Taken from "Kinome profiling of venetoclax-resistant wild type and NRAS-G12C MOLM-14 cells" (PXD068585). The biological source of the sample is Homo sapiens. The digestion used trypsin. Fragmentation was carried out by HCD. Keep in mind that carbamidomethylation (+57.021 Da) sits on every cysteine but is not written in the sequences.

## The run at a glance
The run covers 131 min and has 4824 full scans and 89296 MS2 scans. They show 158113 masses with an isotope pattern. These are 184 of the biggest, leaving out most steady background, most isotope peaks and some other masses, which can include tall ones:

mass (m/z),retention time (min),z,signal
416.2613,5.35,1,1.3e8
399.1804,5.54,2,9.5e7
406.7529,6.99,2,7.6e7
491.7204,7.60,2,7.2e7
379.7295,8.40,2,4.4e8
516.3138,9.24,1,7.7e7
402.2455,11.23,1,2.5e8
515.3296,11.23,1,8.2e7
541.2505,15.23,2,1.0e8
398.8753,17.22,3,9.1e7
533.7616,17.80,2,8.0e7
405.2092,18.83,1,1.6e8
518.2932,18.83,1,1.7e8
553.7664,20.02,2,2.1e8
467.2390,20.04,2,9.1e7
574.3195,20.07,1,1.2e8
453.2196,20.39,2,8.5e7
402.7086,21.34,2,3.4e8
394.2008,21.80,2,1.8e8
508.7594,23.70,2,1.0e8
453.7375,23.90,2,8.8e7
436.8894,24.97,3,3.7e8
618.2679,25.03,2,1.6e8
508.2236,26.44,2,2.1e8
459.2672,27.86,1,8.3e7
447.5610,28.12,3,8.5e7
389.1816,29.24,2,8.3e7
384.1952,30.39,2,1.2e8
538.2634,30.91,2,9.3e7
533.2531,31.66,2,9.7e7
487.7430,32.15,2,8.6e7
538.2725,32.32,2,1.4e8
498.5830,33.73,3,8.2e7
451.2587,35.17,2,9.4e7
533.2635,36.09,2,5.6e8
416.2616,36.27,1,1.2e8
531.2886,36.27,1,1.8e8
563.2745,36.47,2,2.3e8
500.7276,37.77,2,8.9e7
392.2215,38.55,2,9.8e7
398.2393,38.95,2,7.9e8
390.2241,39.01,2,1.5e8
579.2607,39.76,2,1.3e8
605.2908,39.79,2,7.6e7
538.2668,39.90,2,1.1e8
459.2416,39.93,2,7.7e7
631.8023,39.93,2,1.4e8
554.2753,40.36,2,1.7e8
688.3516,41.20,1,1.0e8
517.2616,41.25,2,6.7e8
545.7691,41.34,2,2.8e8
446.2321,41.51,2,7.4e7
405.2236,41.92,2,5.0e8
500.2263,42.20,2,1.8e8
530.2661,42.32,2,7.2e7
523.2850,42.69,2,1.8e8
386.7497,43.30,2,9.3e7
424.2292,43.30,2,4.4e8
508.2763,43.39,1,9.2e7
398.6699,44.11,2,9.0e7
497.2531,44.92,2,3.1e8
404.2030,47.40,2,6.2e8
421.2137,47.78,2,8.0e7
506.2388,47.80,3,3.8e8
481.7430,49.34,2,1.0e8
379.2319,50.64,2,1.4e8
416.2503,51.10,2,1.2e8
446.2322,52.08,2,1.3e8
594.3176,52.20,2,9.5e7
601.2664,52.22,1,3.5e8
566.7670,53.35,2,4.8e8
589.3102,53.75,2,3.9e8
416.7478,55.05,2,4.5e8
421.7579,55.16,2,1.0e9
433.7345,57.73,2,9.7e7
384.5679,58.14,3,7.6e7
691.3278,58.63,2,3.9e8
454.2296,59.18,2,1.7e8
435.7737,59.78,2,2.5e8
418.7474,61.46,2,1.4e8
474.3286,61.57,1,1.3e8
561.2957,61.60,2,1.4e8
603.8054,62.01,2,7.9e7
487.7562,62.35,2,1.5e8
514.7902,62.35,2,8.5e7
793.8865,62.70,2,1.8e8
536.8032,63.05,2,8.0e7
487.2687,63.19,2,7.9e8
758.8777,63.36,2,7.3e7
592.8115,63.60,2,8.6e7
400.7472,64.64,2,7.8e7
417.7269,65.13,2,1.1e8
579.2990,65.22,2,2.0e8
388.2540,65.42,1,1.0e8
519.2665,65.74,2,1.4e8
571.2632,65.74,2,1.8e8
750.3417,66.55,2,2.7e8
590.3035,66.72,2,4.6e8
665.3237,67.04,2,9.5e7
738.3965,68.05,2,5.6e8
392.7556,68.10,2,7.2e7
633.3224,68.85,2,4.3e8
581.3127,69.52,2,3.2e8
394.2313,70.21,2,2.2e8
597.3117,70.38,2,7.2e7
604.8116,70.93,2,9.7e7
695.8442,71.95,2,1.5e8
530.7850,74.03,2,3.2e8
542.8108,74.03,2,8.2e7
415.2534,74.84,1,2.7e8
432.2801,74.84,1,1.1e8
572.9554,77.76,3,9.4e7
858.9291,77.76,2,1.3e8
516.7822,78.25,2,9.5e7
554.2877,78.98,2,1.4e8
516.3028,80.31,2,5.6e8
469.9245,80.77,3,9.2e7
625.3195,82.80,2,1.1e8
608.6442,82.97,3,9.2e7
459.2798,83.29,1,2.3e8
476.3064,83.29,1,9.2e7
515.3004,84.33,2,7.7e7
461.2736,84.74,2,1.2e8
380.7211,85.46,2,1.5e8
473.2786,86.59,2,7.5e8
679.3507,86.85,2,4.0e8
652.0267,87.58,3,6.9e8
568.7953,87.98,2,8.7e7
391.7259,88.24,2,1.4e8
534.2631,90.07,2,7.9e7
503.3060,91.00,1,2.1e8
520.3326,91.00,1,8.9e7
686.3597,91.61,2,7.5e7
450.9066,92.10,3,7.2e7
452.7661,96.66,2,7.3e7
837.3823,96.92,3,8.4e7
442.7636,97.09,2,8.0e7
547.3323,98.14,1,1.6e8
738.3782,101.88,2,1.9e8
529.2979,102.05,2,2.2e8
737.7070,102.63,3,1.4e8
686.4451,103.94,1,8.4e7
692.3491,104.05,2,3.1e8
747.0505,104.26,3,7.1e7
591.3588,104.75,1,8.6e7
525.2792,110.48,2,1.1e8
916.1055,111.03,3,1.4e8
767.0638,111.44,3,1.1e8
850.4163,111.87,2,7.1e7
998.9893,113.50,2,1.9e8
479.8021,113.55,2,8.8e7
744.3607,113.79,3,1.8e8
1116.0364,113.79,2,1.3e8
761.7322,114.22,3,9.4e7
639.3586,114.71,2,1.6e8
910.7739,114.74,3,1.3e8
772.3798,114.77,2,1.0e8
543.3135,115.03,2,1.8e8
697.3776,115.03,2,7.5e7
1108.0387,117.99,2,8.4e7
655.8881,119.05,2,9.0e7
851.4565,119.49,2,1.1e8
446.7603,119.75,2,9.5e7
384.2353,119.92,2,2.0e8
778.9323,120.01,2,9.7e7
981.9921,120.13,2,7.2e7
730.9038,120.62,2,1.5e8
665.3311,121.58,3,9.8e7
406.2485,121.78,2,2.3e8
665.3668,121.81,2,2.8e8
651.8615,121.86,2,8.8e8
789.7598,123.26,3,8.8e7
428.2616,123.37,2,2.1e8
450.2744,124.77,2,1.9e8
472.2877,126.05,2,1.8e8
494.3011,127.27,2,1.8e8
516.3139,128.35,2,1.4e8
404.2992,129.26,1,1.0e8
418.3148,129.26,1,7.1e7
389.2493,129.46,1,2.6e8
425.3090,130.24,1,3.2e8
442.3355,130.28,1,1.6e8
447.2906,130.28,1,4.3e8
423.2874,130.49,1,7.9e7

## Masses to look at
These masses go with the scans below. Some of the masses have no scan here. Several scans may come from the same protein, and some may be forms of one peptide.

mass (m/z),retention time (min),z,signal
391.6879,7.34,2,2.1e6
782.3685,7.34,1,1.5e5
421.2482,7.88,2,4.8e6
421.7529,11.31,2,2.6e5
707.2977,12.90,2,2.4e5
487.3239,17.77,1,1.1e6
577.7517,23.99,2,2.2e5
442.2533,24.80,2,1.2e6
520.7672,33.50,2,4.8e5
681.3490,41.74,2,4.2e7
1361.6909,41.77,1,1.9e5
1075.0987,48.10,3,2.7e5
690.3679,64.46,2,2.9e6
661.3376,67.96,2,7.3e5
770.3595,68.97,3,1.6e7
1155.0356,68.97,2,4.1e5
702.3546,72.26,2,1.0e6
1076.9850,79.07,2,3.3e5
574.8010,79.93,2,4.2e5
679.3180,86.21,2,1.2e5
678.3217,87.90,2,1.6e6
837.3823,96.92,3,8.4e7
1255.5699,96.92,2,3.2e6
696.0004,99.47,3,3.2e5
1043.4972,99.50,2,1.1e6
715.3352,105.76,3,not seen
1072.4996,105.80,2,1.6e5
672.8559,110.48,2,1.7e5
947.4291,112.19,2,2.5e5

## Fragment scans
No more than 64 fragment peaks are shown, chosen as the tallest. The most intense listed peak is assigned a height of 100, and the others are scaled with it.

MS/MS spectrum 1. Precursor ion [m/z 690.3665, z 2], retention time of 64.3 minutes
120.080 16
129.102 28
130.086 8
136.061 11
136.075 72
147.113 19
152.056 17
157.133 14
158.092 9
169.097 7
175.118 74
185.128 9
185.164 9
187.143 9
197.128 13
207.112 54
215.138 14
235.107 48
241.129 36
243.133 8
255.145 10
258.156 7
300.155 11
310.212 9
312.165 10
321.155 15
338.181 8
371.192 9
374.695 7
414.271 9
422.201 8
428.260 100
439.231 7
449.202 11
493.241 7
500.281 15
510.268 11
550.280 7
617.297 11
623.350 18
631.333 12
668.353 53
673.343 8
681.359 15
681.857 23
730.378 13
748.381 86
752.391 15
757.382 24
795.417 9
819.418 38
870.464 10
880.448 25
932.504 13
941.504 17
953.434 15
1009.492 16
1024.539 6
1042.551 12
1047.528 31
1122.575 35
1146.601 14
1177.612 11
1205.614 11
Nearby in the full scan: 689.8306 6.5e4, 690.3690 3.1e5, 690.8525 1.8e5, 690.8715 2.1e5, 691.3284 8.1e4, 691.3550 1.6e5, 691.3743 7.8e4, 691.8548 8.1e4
Peptide: TRLEQEIATYR (99%)
Peak identities:
imm(Y): 136.08
y_1-NH3: 158.09
y_1: 175.12
b_2-NH3: 241.13
b_2: 258.16
y_2-NH3: 321.16
y_2: 338.18
internal-LEQ: 371.19
y_3-NH3: 422.20
y_3: 439.23
y_4-NH3: 493.24
b_4: 500.28
y_4: 510.27
y_5: 623.35
y_10-NH3 2+: 631.33
precursor-H2O 2+: 681.36
precursor-NH3 2+: 681.86
y_6: 752.39
b_6: 757.38
b_7: 870.46
y_7: 880.45
b_8: 941.50
y_8: 1009.49
b_9-H2O: 1024.54
b_9: 1042.55
y_9: 1122.58
a_10: 1177.61
b_10: 1205.61

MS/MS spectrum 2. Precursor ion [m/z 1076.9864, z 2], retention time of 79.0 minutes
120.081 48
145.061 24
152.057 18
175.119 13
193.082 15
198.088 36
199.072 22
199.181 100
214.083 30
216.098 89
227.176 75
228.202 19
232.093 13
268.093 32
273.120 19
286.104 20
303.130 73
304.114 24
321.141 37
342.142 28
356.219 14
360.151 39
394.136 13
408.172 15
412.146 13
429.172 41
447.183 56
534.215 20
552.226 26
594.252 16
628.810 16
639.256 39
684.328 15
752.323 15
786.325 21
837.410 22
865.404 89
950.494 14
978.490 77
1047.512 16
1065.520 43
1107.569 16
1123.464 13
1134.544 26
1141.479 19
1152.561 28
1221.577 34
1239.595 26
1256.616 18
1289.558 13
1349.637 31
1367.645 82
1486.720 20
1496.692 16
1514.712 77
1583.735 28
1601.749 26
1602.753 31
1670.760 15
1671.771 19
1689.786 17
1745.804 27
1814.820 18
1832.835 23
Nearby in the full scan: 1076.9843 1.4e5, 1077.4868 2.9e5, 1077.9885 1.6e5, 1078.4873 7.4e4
Peptide: LLEGEDAHLSSSQFSSGSQSS (99%)
Peak identities:
imm(F): 120.08
internal-SG: 145.06
y_2: 193.08
internal-SQ-H2O: 198.09
a_2: 199.18
internal-SSG-H2O: 214.08
internal-SQ: 216.10
b_2: 227.18
internal-SSG: 232.09
internal-GSQ: 273.12
y_3-H2O: 303.13
y_3-NH3: 304.11
y_3: 321.14
b_3: 356.22
internal-SGSQ: 360.15
y_4: 408.17
y_5-H2O: 447.18
y_6-H2O: 534.22
y_6: 552.23
y_7: 639.26
b_13 2+: 684.33
y_8: 786.33
a_8: 837.41
b_8: 865.40
a_9: 950.49
b_9: 978.49
b_10-H2O: 1047.51
b_10: 1065.52
b_11-H2O: 1134.54
b_11: 1152.56
b_12-H2O: 1221.58
b_12: 1239.60
b_13-H2O: 1349.64
b_13: 1367.65
a_14: 1486.72
b_14-H2O: 1496.69
b_14: 1514.71
b_15-H2O: 1583.74
b_15: 1601.75
b_15 13C: 1602.75
b_16-H2O: 1670.76
b_16-NH3: 1671.77
b_17: 1745.80
b_18-H2O: 1814.82
b_18: 1832.84

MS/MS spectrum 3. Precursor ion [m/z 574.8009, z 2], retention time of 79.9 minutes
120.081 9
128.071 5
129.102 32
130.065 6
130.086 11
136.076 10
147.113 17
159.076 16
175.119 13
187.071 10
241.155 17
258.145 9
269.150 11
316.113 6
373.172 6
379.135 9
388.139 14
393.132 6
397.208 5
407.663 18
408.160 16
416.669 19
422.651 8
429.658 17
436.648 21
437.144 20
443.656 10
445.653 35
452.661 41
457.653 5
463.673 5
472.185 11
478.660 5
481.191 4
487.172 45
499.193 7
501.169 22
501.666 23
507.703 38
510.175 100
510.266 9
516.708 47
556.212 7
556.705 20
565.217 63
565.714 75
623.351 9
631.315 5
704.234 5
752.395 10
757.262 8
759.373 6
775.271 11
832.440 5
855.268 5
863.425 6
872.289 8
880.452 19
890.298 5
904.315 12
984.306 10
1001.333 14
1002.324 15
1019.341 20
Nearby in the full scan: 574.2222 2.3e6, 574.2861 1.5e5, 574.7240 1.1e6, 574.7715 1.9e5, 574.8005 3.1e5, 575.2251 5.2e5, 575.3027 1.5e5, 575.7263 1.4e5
Peptide: (+26.02)-LEQEIATYR (40%)
Peak identities:
imm(Y): 136.08
y_1: 175.12
a_2: 241.16
b_2: 269.15
b_3: 397.21
y_4: 510.27
y_5: 623.35
y_6: 752.40
y_7-NH3: 863.43
y_7: 880.45

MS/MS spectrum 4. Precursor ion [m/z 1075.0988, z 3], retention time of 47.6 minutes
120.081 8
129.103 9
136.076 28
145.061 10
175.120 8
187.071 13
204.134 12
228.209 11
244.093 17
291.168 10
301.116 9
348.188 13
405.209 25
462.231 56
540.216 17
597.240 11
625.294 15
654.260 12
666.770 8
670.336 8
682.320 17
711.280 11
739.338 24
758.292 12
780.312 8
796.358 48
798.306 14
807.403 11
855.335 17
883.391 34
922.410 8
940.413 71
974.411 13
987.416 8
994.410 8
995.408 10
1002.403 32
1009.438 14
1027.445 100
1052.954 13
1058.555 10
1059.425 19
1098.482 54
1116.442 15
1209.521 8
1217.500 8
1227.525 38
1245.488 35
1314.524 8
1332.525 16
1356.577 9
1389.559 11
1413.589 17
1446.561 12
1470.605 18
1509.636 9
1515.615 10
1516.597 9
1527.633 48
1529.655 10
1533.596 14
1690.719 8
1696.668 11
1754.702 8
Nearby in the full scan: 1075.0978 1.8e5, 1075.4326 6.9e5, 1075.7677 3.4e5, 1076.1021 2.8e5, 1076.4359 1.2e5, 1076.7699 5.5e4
Peptide: GGSGGSHGGGSGFGGESGGSYGGGEEASGSGGGYGGGSGK (99%)
Peak identities:
imm(F): 120.08
y_1-H2O: 129.10
imm(Y): 136.08
internal-GS: 145.06
internal-GE: 187.07
y_2: 204.13
internal-GGE: 244.09
y_3: 291.17
internal-GGGE: 301.12
y_4: 348.19
y_5: 405.21
y_6: 462.23
b_7: 540.22
b_8: 597.24
y_7: 625.29
b_9: 654.26
b_17 2+: 666.77
y_8: 682.32
b_10: 711.28
y_9: 739.34
b_20-H2O 2+: 758.29
y_10: 796.36
b_11: 798.31
b_12: 855.34
y_11: 883.39
y_12-H2O: 922.41
y_12: 940.41
a_13: 974.41
b_13: 1002.40
y_13-H2O: 1009.44
y_13: 1027.45
b_14: 1059.43
y_14: 1098.48
b_15: 1116.44
y_15-H2O: 1209.52
a_16: 1217.50
y_15: 1227.53
b_16: 1245.49
b_17: 1332.53
y_16: 1356.58
y_17: 1413.59
b_19: 1446.56
y_18: 1470.61
y_19: 1527.63
b_20: 1533.60
b_21: 1696.67

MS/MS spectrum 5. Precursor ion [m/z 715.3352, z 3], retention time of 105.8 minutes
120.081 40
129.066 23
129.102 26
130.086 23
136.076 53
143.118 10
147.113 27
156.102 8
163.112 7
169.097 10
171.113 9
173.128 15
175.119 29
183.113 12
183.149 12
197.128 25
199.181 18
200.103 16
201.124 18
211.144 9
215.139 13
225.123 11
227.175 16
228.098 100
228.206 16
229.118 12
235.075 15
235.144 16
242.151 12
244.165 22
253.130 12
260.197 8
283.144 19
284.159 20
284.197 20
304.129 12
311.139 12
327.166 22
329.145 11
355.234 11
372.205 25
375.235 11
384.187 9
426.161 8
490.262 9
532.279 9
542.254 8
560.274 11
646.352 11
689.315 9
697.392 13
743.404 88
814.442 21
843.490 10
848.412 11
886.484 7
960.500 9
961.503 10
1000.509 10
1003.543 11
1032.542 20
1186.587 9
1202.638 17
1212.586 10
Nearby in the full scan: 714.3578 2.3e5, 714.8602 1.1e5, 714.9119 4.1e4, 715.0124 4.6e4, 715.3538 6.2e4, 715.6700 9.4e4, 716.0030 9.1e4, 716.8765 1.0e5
Peptide: (+42.01)-GQVGGDVNVEM(+15.99)DAAPGVDLSR (90%)
Peak identities:
y_1: 175.12
a_2: 200.10
b_2: 228.10
b_3: 327.17
internal-DVN: 329.15
y_7 2+: 372.21
y_3: 375.24
b_4: 384.19
y_4: 490.26
y_6: 646.35
y_7: 743.40
y_8: 814.44
y_10: 1000.51
y_12-CH4SO: 1212.59

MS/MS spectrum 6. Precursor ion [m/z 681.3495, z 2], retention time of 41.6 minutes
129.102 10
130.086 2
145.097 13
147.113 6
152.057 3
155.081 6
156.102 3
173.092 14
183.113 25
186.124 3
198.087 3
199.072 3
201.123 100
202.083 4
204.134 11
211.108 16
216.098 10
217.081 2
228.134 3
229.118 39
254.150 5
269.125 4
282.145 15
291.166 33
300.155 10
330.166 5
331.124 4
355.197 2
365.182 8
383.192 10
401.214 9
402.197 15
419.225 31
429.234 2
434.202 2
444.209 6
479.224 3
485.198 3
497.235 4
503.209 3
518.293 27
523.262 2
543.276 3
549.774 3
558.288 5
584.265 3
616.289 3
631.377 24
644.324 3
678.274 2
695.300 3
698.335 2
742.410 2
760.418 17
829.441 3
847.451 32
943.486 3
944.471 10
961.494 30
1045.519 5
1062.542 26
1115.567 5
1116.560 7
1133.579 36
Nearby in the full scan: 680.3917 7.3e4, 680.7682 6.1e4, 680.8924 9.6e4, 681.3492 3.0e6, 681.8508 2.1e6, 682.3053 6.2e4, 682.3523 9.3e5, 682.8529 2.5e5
Peptide: EVATNSELVQSGK (99%)
Peak identities:
y_1-H2O: 129.10
y_1-NH3: 130.09
internal-AT-CO: 145.10
y_1: 147.11
internal-AT-H2O: 155.08
internal-AT: 173.09
y_2-H2O: 186.12
internal-TN-H2O: 198.09
internal-SE-H2O: 199.07
a_2: 201.12
internal-NS: 202.08
y_2: 204.13
b_2-H2O: 211.11
internal-TN: 216.10
internal-SE: 217.08
internal-VQ: 228.13
b_2: 229.12
b_3-H2O: 282.15
y_3: 291.17
b_3: 300.16
internal-SEL: 330.17
internal-NSE: 331.12
b_4-H2O: 383.19
y_4-H2O: 401.21
y_4-NH3: 402.20
y_4: 419.23
internal-SELV: 429.23
internal-NSEL: 444.21
b_5-H2O: 497.24
y_5: 518.29
y_10-NH3 2+: 523.26
y_11-H2O 2+: 558.29
b_6-H2O: 584.27
y_6: 631.38
y_7-H2O: 742.41
y_7: 760.42
y_8-H2O: 829.44
y_8: 847.45
y_9-NH3: 944.47
y_9: 961.49
y_10-NH3: 1045.52
y_10: 1062.54
y_11-H2O: 1115.57
y_11-NH3: 1116.56
y_11: 1133.58

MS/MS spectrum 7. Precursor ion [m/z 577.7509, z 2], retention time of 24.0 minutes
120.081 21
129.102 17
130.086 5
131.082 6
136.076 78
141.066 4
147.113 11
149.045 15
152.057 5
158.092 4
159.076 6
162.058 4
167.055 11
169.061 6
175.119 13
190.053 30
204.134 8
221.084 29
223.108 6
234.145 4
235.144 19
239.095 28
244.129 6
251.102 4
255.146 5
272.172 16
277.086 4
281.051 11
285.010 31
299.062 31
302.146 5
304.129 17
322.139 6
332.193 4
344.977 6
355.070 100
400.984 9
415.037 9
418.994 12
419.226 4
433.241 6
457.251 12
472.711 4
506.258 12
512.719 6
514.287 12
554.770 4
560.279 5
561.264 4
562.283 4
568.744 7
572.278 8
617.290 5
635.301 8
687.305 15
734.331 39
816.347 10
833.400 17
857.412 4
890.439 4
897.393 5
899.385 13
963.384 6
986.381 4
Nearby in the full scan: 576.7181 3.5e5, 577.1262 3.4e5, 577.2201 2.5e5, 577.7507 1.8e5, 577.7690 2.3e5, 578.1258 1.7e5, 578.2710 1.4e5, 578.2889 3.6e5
Peptide: QEDFESSGAGK (90%)
Peak identities:
imm(F): 120.08
y_1-H2O: 129.10
y_1-NH3: 130.09
y_1: 147.11
y_2: 204.13
y_4: 332.19
y_5: 419.23
y_6: 506.26
precursor-H2O 2+: 568.74
y_7-H2O: 617.29
y_7: 635.30
y_9: 897.39

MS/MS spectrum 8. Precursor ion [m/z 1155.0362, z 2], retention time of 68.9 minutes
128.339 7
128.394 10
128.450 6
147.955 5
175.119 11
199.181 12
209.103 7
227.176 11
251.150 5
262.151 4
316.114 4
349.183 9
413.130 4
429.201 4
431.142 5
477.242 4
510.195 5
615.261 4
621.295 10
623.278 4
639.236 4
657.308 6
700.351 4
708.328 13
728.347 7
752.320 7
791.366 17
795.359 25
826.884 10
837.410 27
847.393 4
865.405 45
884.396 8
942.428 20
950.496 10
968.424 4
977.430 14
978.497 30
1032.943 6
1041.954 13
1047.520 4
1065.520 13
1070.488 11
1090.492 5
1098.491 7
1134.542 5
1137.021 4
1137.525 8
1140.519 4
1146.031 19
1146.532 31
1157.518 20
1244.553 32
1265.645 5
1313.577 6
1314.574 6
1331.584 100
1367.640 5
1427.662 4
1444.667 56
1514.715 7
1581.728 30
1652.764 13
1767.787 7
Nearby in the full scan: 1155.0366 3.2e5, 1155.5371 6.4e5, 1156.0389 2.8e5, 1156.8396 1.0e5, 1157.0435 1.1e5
Against scan 2, this peptide measures about 156.10 Da heavier. The peaks in common include that scan's b_2, b_8, b_9, b_10, b_13 and b_14. Moved by the same mass: that scan's y_2 to 349.18 (y_3 here), y_3 to 477.24 (y_4 here), y_6 to 708.33 (y_7 here), y_7 to 795.36 (y_8 here), y_8 to 942.43 (y_9 here).
Peptide: LLEGEDAHLSSSQFSSGSQSSR (99%)
Peak identities:
y_1: 175.12
a_2: 199.18
internal-AH: 209.10
b_2: 227.18
internal-HL: 251.15
y_2: 262.15
internal-EGE: 316.11
y_3: 349.18
internal-LEGE: 429.20
internal-EGED: 431.14
y_4: 477.24
y_6: 621.30
b_6: 657.31
a_7: 700.35
y_7: 708.33
b_7: 728.35
y_15 2+: 791.37
y_8: 795.36
y_16 2+: 826.88
a_8: 837.41
b_8-H2O: 847.39
b_8: 865.41
y_17 2+: 884.40
y_9: 942.43
a_9: 950.50
y_19-H2O 2+: 968.42
y_19 2+: 977.43
b_9: 978.50
y_20-H2O 2+: 1032.94
y_20 2+: 1041.95
b_10-H2O: 1047.52
b_10: 1065.52
y_10: 1070.49
y_21 2+: 1098.49
b_11-H2O: 1134.54
precursor-H2O 2+: 1146.03
precursor-NH3 2+: 1146.53
y_11: 1157.52
y_12: 1244.55
y_13-H2O: 1313.58
y_13-H2O 13C: 1314.57
y_13: 1331.58
b_13: 1367.64
y_14: 1444.67
b_14: 1514.72
y_15: 1581.73
y_16: 1652.76
y_17: 1767.79

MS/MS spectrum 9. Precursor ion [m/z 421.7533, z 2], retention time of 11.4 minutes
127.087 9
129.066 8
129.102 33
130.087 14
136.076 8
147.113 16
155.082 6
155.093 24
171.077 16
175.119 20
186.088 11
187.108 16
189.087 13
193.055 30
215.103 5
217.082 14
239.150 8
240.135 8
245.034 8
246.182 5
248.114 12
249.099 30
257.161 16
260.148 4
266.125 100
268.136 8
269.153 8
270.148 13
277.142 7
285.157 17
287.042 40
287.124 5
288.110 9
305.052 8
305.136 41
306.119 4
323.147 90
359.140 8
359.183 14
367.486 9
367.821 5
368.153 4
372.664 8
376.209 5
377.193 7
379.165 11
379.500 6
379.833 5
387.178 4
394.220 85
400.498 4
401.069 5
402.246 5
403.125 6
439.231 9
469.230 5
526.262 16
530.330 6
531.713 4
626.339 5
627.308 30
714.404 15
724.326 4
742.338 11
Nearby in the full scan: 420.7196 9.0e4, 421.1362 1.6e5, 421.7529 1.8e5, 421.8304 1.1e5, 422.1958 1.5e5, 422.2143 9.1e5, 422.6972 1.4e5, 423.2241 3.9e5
Peptide: KPIEEVK (90%)
Peak identities:
y_1-H2O: 129.10
y_1-NH3: 130.09
y_1: 147.11
y_2: 246.18
y_6: 714.40

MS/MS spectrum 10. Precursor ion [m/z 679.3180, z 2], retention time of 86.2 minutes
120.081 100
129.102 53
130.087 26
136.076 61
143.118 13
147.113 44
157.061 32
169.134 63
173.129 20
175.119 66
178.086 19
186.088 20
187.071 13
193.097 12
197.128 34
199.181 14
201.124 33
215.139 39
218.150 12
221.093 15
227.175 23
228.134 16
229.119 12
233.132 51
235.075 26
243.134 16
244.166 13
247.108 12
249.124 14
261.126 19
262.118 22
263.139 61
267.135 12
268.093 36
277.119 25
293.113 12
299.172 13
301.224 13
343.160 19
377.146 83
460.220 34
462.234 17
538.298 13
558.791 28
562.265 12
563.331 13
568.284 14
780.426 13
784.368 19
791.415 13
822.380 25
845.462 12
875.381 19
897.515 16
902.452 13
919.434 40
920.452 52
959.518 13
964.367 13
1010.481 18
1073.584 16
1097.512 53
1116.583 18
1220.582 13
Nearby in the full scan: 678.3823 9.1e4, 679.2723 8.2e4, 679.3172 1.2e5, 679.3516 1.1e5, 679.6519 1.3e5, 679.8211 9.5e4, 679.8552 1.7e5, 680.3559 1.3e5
Peptide: M(+15.99)LSDDEIYSLR (70%)
Peak identities:
imm(Y): 136.08
y_1: 175.12
b_2-CH4SO: 197.13
a_2: 233.13
b_2: 261.13
y_4: 538.30
y_6: 780.43
y_8: 1010.48
y_9: 1097.51

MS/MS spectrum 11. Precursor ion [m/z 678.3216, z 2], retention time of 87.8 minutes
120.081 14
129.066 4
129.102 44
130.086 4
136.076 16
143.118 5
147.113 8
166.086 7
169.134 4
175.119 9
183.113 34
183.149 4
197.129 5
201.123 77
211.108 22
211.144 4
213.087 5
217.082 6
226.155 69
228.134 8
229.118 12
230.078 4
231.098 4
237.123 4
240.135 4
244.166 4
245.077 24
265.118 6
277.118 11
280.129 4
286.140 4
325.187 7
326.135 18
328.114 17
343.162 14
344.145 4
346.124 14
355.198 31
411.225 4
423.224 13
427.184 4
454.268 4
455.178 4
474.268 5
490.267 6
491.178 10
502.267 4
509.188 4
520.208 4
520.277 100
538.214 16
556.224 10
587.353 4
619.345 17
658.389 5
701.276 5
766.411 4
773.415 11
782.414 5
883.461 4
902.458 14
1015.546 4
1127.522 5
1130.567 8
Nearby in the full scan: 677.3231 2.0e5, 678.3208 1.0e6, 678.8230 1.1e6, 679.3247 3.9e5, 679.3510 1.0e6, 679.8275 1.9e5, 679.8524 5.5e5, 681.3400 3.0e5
Peptide: EVDETRKCYR (75%)
Peak identities:
imm(Y): 136.08
y_1: 175.12
a_2: 201.12
b_2-H2O: 211.11
b_2: 229.12
b_3-H2O: 326.14
internal-DET-H2O: 328.11
b_3: 344.15
internal-DET: 346.12
b_4-H2O: 455.18
b_5-H2O: 556.22
y_5: 782.41
y_6: 883.46
y_8: 1127.52

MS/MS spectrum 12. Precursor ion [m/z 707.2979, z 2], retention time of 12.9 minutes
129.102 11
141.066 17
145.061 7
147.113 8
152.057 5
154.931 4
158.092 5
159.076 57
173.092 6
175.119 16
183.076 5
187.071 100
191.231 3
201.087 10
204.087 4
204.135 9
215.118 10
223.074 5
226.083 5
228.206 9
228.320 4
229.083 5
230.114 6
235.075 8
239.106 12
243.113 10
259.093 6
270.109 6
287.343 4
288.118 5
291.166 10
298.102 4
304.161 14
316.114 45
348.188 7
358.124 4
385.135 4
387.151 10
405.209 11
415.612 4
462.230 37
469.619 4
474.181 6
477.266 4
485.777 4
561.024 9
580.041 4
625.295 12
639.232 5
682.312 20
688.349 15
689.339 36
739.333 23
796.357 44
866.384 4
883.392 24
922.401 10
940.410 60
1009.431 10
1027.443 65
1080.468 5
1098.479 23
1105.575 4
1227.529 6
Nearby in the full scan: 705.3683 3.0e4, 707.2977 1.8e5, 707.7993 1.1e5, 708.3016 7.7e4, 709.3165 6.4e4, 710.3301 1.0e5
Against scan 4, the neutral mass is about 1809.69 Da lighter. Shared peaks include scan 4's y_8, y_9, y_10, y_11, y_12, y_13, y_14 and y_15.
Peptide: GEEASGSGGGYGGGSGK (99%)
Peak identities:
y_1-H2O: 129.10
internal-SG: 145.06
y_1: 147.11
a_2: 159.08
internal-EA-CO: 173.09
internal-EA-H2O: 183.08
b_2: 187.07
internal-EA: 201.09
y_2: 204.14
internal-EE: 259.09
a_3: 288.12
y_3: 291.17
b_3-H2O: 298.10
b_3: 316.11
y_4: 348.19
b_4: 387.15
y_5: 405.21
y_6: 462.23
b_5: 474.18
y_7: 625.30
y_8: 682.31
y_9: 739.33
y_10: 796.36
y_11: 883.39
y_12-H2O: 922.40
y_12: 940.41
y_13-H2O: 1009.43
y_13: 1027.44
y_14-H2O: 1080.47
y_14: 1098.48
y_15: 1227.53

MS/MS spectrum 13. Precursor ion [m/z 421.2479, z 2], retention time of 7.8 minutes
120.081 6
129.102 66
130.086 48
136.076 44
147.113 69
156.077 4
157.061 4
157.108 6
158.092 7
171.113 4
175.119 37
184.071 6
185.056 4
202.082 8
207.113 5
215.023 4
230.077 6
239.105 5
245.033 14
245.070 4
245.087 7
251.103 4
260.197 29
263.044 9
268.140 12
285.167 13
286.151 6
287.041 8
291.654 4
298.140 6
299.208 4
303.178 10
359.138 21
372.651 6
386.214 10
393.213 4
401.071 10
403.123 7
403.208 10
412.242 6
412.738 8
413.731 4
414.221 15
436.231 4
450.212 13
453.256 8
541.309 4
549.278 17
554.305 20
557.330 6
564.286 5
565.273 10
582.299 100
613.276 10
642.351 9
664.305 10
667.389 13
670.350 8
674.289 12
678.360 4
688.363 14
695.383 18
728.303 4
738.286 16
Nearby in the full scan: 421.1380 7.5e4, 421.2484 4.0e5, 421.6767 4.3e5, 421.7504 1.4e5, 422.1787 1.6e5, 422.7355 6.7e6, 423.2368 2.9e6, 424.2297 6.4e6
Peptide: QRPAEIK (85%)
Peak identities:
y_1-H2O: 129.10
y_1-NH3: 130.09
y_1: 147.11
y_2: 260.20
b_2-NH3: 268.14
b_2: 285.17
b_5 2+: 291.65
internal-PAE: 298.14
precursor-H2O 2+: 412.24
precursor-NH3 2+: 412.74
b_4-NH3: 436.23
b_4: 453.26
a_5: 554.31
y_5: 557.33
b_5-H2O: 564.29
b_5-NH3: 565.27
b_5: 582.30
a_6: 667.39
b_6-NH3: 678.36
b_6: 695.38

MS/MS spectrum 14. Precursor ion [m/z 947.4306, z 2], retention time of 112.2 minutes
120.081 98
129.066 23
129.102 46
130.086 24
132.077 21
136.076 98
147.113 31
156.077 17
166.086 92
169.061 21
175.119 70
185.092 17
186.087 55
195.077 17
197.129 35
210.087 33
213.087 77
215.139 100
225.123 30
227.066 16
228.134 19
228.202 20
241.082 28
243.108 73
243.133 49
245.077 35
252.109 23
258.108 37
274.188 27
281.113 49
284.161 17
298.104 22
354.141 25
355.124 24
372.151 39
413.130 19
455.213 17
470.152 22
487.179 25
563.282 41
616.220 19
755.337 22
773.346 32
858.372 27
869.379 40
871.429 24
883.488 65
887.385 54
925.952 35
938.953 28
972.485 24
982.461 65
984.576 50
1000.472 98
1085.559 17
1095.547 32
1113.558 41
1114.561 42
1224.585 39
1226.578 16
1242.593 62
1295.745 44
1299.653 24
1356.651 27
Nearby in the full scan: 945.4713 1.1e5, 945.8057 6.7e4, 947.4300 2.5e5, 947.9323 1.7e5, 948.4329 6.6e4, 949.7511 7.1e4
Peptide: EIETYHNLLEGGQEDF (99%)
Peak identities:
imm(F): 120.08
imm(Y): 136.08
y_1: 166.09
internal-GQ: 186.09
a_2: 215.14
b_2-H2O: 225.12
internal-ED-H2O: 227.07
internal-NL: 228.13
internal-GGQ: 243.11
b_2: 243.13
internal-ED: 245.08
internal-HN: 252.11
internal-QE: 258.11
y_2: 281.11
internal-EGGQ: 372.15
b_4-H2O: 455.21
b_6-H2O: 755.34
b_6: 773.35
b_7-H2O: 869.38
b_7: 887.39
b_8-H2O: 982.46
b_8: 1000.47
a_9: 1085.56
b_9-H2O: 1095.55
b_9: 1113.56
b_9 13C: 1114.56
b_10-H2O: 1224.59
b_10: 1242.59
b_12: 1356.65

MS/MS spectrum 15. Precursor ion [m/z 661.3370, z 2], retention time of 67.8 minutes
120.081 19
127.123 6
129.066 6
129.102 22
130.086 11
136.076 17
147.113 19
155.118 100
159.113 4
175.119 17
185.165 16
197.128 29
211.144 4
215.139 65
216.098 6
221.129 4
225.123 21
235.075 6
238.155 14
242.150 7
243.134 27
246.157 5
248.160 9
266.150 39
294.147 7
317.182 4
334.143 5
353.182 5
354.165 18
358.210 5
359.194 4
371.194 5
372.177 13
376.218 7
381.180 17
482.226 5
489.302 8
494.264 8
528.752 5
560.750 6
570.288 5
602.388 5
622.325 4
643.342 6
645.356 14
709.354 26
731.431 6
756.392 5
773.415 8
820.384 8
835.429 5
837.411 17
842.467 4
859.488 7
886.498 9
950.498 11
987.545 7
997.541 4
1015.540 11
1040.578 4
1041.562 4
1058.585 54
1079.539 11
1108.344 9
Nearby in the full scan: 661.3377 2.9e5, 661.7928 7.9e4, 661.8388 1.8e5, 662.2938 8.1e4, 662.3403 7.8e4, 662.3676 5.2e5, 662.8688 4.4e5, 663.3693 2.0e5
Peptide: EIELQSQLSM(+15.99)K (99%)
Peak identities:
y_1-H2O: 129.10
y_1-NH3: 130.09
y_1: 147.11
a_2: 215.14
b_2-H2O: 225.12
b_2: 243.13
y_2: 294.15
y_3-CH4SO: 317.18
internal-ELQ-H2O: 353.18
b_3-H2O: 354.17
internal-ELQ: 371.19
b_3: 372.18
y_3: 381.18
y_4: 494.26
y_5: 622.33
y_6-CH4SO: 645.36
y_6: 709.35
y_7-CH4SO: 773.42
y_7-NH3: 820.38
y_7: 837.41
y_8-CH4SO: 886.50
y_8: 950.50
y_9-CH4SO: 1015.54
y_9: 1079.54

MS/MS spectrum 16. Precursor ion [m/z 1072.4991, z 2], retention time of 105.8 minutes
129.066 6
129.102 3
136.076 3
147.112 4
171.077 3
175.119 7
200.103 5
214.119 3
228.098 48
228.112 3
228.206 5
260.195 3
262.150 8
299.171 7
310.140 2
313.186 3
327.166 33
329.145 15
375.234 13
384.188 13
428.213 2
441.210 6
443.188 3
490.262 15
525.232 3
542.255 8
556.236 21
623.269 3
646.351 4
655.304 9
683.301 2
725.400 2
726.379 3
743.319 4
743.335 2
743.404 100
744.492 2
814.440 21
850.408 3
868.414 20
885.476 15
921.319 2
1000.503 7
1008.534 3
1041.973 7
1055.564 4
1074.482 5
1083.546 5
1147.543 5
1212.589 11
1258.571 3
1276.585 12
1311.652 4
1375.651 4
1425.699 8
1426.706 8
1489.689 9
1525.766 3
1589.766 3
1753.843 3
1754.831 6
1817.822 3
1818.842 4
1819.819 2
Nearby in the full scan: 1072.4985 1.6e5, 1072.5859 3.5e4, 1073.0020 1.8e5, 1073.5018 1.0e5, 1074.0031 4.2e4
Same neutral mass as scan 5, in a different charge state and at about the same time. The peaks in common include that scan's b_4, y_1, y_3, y_4, y_6, y_7, y_8 and y_10.
Peptide: (+42.01)-GQVGGDVNVEM(+15.99)DAAPGVDLSR (90%)
Peak identities:
y_1: 175.12
a_2: 200.10
internal-VN: 214.12
b_2: 228.10
y_2: 262.15
a_3: 299.17
b_3-NH3: 310.14
internal-VNV: 313.19
b_3: 327.17
internal-DVN: 329.15
y_3: 375.23
b_4: 384.19
internal-DVNV: 428.21
b_5: 441.21
y_4: 490.26
b_6: 556.24
y_6: 646.35
b_7: 655.30
y_7-H2O: 725.40
y_7-NH3: 726.38
y_7: 743.40
y_8: 814.44
b_9-H2O: 850.41
b_9: 868.41
y_9: 885.48
y_10: 1000.50
y_11-CH4SO: 1083.55
y_11: 1147.54
y_12-CH4SO: 1212.59
y_12-H2O: 1258.57
y_12: 1276.59
y_13-CH4SO: 1311.65
y_13: 1375.65
y_14-CH4SO: 1425.70
y_14-CH4SO 13C: 1426.71
y_14: 1489.69
y_18-CH4SO: 1753.84
y_18: 1817.82
b_19-CH4SO: 1818.84

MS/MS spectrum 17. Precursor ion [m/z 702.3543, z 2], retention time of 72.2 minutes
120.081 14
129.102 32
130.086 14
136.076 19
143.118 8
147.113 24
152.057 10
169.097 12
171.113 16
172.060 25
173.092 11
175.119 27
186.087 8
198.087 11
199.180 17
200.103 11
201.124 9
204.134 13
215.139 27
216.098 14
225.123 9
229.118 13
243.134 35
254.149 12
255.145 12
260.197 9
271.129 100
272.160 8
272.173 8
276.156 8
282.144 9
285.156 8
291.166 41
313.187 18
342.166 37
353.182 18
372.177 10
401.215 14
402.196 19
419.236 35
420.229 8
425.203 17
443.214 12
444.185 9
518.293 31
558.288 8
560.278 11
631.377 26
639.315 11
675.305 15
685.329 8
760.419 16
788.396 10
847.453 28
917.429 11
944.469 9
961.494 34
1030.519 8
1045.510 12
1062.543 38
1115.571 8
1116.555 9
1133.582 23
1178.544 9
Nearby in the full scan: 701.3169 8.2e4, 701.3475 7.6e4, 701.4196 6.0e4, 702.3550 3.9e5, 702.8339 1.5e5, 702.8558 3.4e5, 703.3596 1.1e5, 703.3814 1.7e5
Against scan 6, the neutral mass is about 42.01 Da heavier. Shared peaks include that scan's y_3, y_5, y_6, y_7, y_8, y_9, y_10 and y_11. Moved by the same mass: scan 6's b_2 to 271.13, b_3 to 342.17.
Peptide: (+42.01)-EVATNSELVQSGK (90%)
Peak identities:
y_1-H2O: 129.10
y_1-NH3: 130.09
internal-VA-CO: 143.12
y_1: 147.11
internal-VA: 171.11
b_1: 172.06
internal-AT: 173.09
internal-TN-H2O: 198.09
y_2: 204.13
internal-TN: 216.10
a_2: 243.13
internal-VAT-H2O: 254.15
b_2: 271.13
internal-VAT: 272.16
y_3: 291.17
b_3: 342.17
y_4-H2O: 401.22
y_4-NH3: 402.20
b_4-H2O: 425.20
b_4: 443.21
y_5: 518.29
y_11-H2O 2+: 558.29
y_6: 631.38
y_7: 760.42
y_8: 847.45
y_9-NH3: 944.47
y_9: 961.49
y_10-NH3: 1045.51
y_10: 1062.54
y_11-H2O: 1115.57
y_11-NH3: 1116.56
y_11: 1133.58

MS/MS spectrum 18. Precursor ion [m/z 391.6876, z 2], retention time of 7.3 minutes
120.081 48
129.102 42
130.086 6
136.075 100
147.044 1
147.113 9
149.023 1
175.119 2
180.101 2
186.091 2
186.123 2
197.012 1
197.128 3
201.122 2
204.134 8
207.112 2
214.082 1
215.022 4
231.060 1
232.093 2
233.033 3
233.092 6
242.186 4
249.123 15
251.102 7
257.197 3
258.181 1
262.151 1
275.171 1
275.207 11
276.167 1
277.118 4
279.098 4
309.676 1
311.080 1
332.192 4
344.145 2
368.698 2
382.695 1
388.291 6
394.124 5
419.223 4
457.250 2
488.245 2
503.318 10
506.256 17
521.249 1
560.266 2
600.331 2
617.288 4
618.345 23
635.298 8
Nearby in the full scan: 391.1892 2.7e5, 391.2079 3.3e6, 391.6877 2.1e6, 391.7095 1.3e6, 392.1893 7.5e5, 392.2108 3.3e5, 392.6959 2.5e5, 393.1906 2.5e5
Relative to scan 7, this peptide measures about 372.13 Da lighter. Recurring here: scan 7's y_1, y_2, y_4, y_5, y_6 and y_7.
Peptide: FESSGAGK (99%)
Peak identities:
imm(F): 120.08
y_1-H2O: 129.10
y_1-NH3: 130.09
y_1: 147.11
y_2-H2O: 186.12
y_2: 204.13
internal-SSG-H2O: 214.08
internal-SSG: 232.09
a_2: 249.12
y_3: 275.17
b_2: 277.12
y_4: 332.19
y_5: 419.22
y_6-H2O: 488.25
y_6: 506.26
y_7-H2O: 617.29
y_7: 635.30

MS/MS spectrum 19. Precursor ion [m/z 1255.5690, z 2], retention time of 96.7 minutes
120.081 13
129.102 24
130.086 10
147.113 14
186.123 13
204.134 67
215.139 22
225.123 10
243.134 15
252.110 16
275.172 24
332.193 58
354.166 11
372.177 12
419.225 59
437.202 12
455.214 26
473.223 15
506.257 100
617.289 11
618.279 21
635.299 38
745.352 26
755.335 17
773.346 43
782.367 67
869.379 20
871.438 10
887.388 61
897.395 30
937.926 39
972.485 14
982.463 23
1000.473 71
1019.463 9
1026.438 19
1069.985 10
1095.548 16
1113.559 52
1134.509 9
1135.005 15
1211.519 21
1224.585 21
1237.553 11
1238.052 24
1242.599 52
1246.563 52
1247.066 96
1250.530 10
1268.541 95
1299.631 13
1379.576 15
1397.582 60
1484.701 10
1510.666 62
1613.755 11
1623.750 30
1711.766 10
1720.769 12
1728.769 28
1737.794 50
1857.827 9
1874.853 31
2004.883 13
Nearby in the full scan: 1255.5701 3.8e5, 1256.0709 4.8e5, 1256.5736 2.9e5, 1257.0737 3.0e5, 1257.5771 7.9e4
Compared with scan 14, the neutral mass is about 616.28 Da heavier. Recurring here: that scan's b_2, b_6, b_7, b_8, b_9 and b_10. Moved by the same mass: that scan's y_1 to 782.37 (y_8 here), y_2 to 897.40 (y_9 here).
Peptide: EIETYHNLLEGGQEDFESSGAGK (99%)
Peak identities:
imm(F): 120.08
y_1-H2O: 129.10
y_1-NH3: 130.09
y_1: 147.11
y_2-H2O: 186.12
y_2: 204.13
a_2: 215.14
b_2-H2O: 225.12
b_2: 243.13
internal-HN: 252.11
y_3: 275.17
y_4: 332.19
b_3-H2O: 354.17
b_3: 372.18
y_5: 419.23
b_4-H2O: 455.21
b_4: 473.22
y_6: 506.26
y_7-H2O: 617.29
b_5-H2O: 618.28
y_7: 635.30
a_6: 745.35
b_6-H2O: 755.34
b_6: 773.35
y_8: 782.37
b_7-H2O: 869.38
b_7: 887.39
y_9: 897.40
y_18 2+: 937.93
a_8: 972.49
b_8-H2O: 982.46
b_8: 1000.47
y_19 2+: 1019.46
y_10: 1026.44
y_20 2+: 1069.99
b_9-H2O: 1095.55
b_9: 1113.56
y_21 2+: 1134.51
y_21 2+ 13C: 1135.01
y_12: 1211.52
b_10-H2O: 1224.59
b_10: 1242.60
precursor-H2O 2+: 1246.56
precursor-NH3 2+: 1247.07
y_13-H2O: 1250.53
y_13: 1268.54
b_11: 1299.63
y_14-H2O: 1379.58
y_14: 1397.58
b_13: 1484.70
y_15: 1510.67
b_14: 1613.76
y_16: 1623.75
y_17-NH3: 1720.77
b_15: 1728.77
y_17: 1737.79
b_16-H2O: 1857.83
y_18: 1874.85
b_17: 2004.88

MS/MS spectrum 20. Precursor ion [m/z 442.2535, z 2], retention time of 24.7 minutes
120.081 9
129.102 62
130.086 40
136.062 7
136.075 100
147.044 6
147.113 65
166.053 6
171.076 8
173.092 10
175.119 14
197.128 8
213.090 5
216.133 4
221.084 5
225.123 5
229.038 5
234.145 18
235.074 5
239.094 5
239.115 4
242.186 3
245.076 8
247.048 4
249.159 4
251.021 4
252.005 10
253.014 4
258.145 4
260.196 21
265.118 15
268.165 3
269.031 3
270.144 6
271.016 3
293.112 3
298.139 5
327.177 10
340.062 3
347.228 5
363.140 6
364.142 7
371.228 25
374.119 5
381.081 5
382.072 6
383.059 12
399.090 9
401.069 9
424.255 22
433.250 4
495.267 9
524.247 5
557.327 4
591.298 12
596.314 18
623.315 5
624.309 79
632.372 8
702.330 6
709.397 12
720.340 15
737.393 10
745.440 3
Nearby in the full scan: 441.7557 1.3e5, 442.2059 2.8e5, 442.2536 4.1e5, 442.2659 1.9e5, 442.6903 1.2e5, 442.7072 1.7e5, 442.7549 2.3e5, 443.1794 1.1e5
Compared with scan 13, the neutral mass is about 42.01 Da heavier. The peaks in common include that scan's y_1, y_2 and y_5. Shifted by that mass: that scan's b_2 to 327.18, b_4 to 495.27, b_5 to 624.31, b_6 to 737.39.
Peptide: (+42.01)-QRPAEIK (90%)
Peak identities:
y_1-H2O: 129.10
y_1-NH3: 130.09
y_1: 147.11
b_1: 171.08
y_2-H2O: 242.19
y_2: 260.20
internal-PAE: 298.14
b_2: 327.18
y_3-H2O: 371.23
precursor-H2O 2+: 433.25
b_4: 495.27
y_5: 557.33
a_5: 596.31
b_5: 624.31
a_6: 709.40
b_6: 737.39

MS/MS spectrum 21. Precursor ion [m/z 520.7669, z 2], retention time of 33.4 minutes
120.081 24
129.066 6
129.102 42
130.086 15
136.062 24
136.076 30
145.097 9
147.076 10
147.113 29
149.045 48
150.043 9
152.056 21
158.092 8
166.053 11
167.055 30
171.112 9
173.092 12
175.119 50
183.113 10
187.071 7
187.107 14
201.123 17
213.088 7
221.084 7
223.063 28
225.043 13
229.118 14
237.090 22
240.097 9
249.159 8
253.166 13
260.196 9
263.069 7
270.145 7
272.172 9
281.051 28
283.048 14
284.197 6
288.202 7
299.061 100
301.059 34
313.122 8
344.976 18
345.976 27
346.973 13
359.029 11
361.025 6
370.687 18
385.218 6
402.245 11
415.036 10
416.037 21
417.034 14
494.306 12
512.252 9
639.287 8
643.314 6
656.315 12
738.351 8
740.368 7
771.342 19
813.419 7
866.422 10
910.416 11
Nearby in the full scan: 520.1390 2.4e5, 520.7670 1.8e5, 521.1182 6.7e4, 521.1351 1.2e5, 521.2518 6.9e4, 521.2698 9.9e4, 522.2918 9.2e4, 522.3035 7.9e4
Peptide: IRDW(+3.99)YQR (85%)
Peak identities:
imm(Y): 136.08
y_1-NH3: 158.09
y_1: 175.12
b_2-NH3: 253.17
b_3: 385.22
precursor-NH3 2+: 512.25
y_4-NH3: 639.29
y_4: 656.32
b_5: 738.35
y_5: 771.34
b_6: 866.42
y_6-NH3: 910.42

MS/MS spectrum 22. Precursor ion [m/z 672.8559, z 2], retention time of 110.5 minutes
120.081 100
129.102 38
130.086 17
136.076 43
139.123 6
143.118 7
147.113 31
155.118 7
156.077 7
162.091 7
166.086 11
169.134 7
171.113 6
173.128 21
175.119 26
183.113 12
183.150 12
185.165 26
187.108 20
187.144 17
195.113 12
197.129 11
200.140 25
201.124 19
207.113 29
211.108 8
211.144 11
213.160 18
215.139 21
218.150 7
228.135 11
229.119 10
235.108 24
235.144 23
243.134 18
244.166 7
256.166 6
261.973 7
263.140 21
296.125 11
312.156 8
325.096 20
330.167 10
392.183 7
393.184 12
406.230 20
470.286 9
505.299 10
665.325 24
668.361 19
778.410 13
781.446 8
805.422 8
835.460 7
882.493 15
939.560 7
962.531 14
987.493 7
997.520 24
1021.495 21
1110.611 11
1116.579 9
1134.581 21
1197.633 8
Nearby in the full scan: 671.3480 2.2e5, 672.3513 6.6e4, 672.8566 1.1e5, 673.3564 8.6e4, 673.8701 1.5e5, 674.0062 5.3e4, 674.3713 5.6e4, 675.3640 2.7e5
Peptide: FSLDTLYVSTAK (99%)
Peak identities:
imm(F): 120.08
y_1-H2O: 129.10
y_1-NH3: 130.09
imm(Y): 136.08
y_1: 147.11
y_2-H2O: 200.14
y_2-NH3: 201.12
a_2: 207.11
y_2: 218.15
b_2: 235.11
internal-LDT-H2O: 312.16
internal-LDT: 330.17
y_4: 406.23
y_5: 505.30
y_6: 668.36
y_7: 781.45
y_8: 882.49
y_9: 997.52
y_10: 1110.61
y_11: 1197.63

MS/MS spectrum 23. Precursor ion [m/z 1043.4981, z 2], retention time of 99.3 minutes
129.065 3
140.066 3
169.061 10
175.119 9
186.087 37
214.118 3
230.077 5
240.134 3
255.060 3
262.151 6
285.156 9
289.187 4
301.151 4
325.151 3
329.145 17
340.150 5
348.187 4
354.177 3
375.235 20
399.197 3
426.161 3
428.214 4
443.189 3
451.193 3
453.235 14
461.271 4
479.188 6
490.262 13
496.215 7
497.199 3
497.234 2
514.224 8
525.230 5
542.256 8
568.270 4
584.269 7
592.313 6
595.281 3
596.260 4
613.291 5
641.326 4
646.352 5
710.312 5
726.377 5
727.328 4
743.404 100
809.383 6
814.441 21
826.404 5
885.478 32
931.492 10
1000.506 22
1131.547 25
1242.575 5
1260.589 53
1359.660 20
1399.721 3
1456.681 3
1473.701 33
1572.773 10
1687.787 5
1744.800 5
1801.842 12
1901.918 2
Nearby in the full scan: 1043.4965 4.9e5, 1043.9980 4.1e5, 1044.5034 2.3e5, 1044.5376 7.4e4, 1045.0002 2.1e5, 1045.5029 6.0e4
Relative to scan 16, the neutral mass is about 58.00 Da lighter. The peaks in common include scan 16's y_2, y_3, y_4, y_6, y_7, y_8, y_9 and y_10.
Peptide: GQVGGDVNVEMDAAPGVDLSR (99%)
Peak identities:
b_2-NH3: 169.06
y_1: 175.12
b_2: 186.09
internal-VN: 214.12
internal-GGD: 230.08
internal-AAP: 240.13
y_2: 262.15
b_3: 285.16
b_4-NH3: 325.15
internal-DVN: 329.15
y_3: 375.24
b_5: 399.20
internal-DVNV: 428.21
y_4: 490.26
b_6-H2O: 496.22
b_6-NH3: 497.20
b_6: 514.22
b_7-H2O: 595.28
b_7: 613.29
y_6: 646.35
b_8-NH3: 710.31
y_7-NH3: 726.38
y_7: 743.40
b_9-NH3: 809.38
y_8: 814.44
b_9: 826.40
y_9: 885.48
y_10: 1000.51
y_11: 1131.55
y_12-H2O: 1242.58
y_12: 1260.59
y_13: 1359.66
y_14-NH3: 1456.68
y_14: 1473.70
y_15: 1572.77
y_16: 1687.79
y_18: 1801.84

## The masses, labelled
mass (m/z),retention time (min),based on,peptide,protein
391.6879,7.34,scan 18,FESSGAGK,"KRT9 (or a close relative), a contaminant"
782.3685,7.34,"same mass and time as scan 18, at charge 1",FESSGAGK,"KRT9 (or a close relative), a contaminant"
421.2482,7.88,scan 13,QRPAEIK,"KRT14 (or a close relative), a contaminant"
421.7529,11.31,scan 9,KPIEEVK,KNTC1
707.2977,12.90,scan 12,GEEASGSGGGYGGGSGK,"KRT9 (or a close relative), a contaminant"
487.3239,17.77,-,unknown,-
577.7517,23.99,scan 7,QEDFESSGAGK,"KRT9 (or a close relative), a contaminant"
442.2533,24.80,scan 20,(+42.01)-QRPAEIK,"KRT14 (or a close relative), a contaminant"
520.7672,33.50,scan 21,IRDW(+3.99)YQR,"KRT14 (or a close relative), a contaminant"
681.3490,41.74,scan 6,EVATNSELVQSGK,"KRT14 (or a close relative), a contaminant"
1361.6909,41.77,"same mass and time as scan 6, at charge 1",EVATNSELVQSGK,"KRT14 (or a close relative), a contaminant"
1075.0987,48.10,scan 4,GGSGGSHGGGSGFGGESGGSYGGGEEASGSGGGYGGGSGK,"KRT9 (or a close relative), a contaminant"
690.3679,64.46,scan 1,TRLEQEIATYR,"KRT14 (or a close relative), a contaminant"
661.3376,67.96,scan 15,EIELQSQLSM(+15.99)K,"KRT14 (or a close relative), a contaminant"
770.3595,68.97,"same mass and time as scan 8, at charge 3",LLEGEDAHLSSSQFSSGSQSSR,"KRT14 (or a close relative), a contaminant"
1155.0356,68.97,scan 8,LLEGEDAHLSSSQFSSGSQSSR,"KRT14 (or a close relative), a contaminant"
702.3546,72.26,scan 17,(+42.01)-EVATNSELVQSGK,"KRT14 (or a close relative), a contaminant"
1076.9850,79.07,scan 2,LLEGEDAHLSSSQFSSGSQSS,"KRT14 (or a close relative), a contaminant"
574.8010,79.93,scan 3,(+26.02)-LEQEIATYR (only a guess),"KRT14 (or a close relative), a contaminant, if the peptide is right"
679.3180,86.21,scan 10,M(+15.99)LSDDEIYSLR (uncertain),"KNTC1, if the peptide is right"
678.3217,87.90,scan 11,EVDETRKCYR (uncertain),"PFDN2, if the peptide is right"
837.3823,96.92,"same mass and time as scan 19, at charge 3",EIETYHNLLEGGQEDFESSGAGK,"KRT9 (or a close relative), a contaminant"
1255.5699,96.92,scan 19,EIETYHNLLEGGQEDFESSGAGK,"KRT9 (or a close relative), a contaminant"
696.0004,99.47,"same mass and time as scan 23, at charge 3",GQVGGDVNVEMDAAPGVDLSR,"KRT14 (or a close relative), a contaminant"
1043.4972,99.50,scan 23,GQVGGDVNVEMDAAPGVDLSR,"KRT14 (or a close relative), a contaminant"
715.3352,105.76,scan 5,(+42.01)-GQVGGDVNVEM(+15.99)DAAPGVDLSR,"KRT14 (or a close relative), a contaminant"
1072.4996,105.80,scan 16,(+42.01)-GQVGGDVNVEM(+15.99)DAAPGVDLSR,"KRT14 (or a close relative), a contaminant"
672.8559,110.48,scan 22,FSLDTLYVSTAK,KNTC1
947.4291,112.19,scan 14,EIETYHNLLEGGQEDF,"KRT9 (or a close relative), a contaminant"

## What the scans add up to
- Scans 1, 2, 5, 6, 8, 13, 15, 16, 17, 20, 21 and 23: 8 peptides of Keratin, type I cytoskeletal 14 (KRT14, P02533), a common contaminant. These scans cover residues 147-160, 262-282, 316-328, 342-352, 406-416 and 418-439 of its 472 residues. 4 of the peptides could also come from a close relative. Scan 3 may belong here too.
- Scans 4, 7, 12, 14, 18 and 19: 6 peptides of Keratin, type I cytoskeletal 9 (KRT9, P35527), a common contaminant. These scans cover residues 450-472 and 580-619 of its 623 residues.
- Scans 9 and 22: 2 peptides of Kinetochore-associated protein 1 (KNTC1, P50748). These scans cover residues 1629-1640 and 1908-1914 of its 2209 residues. Scan 10 may belong here too.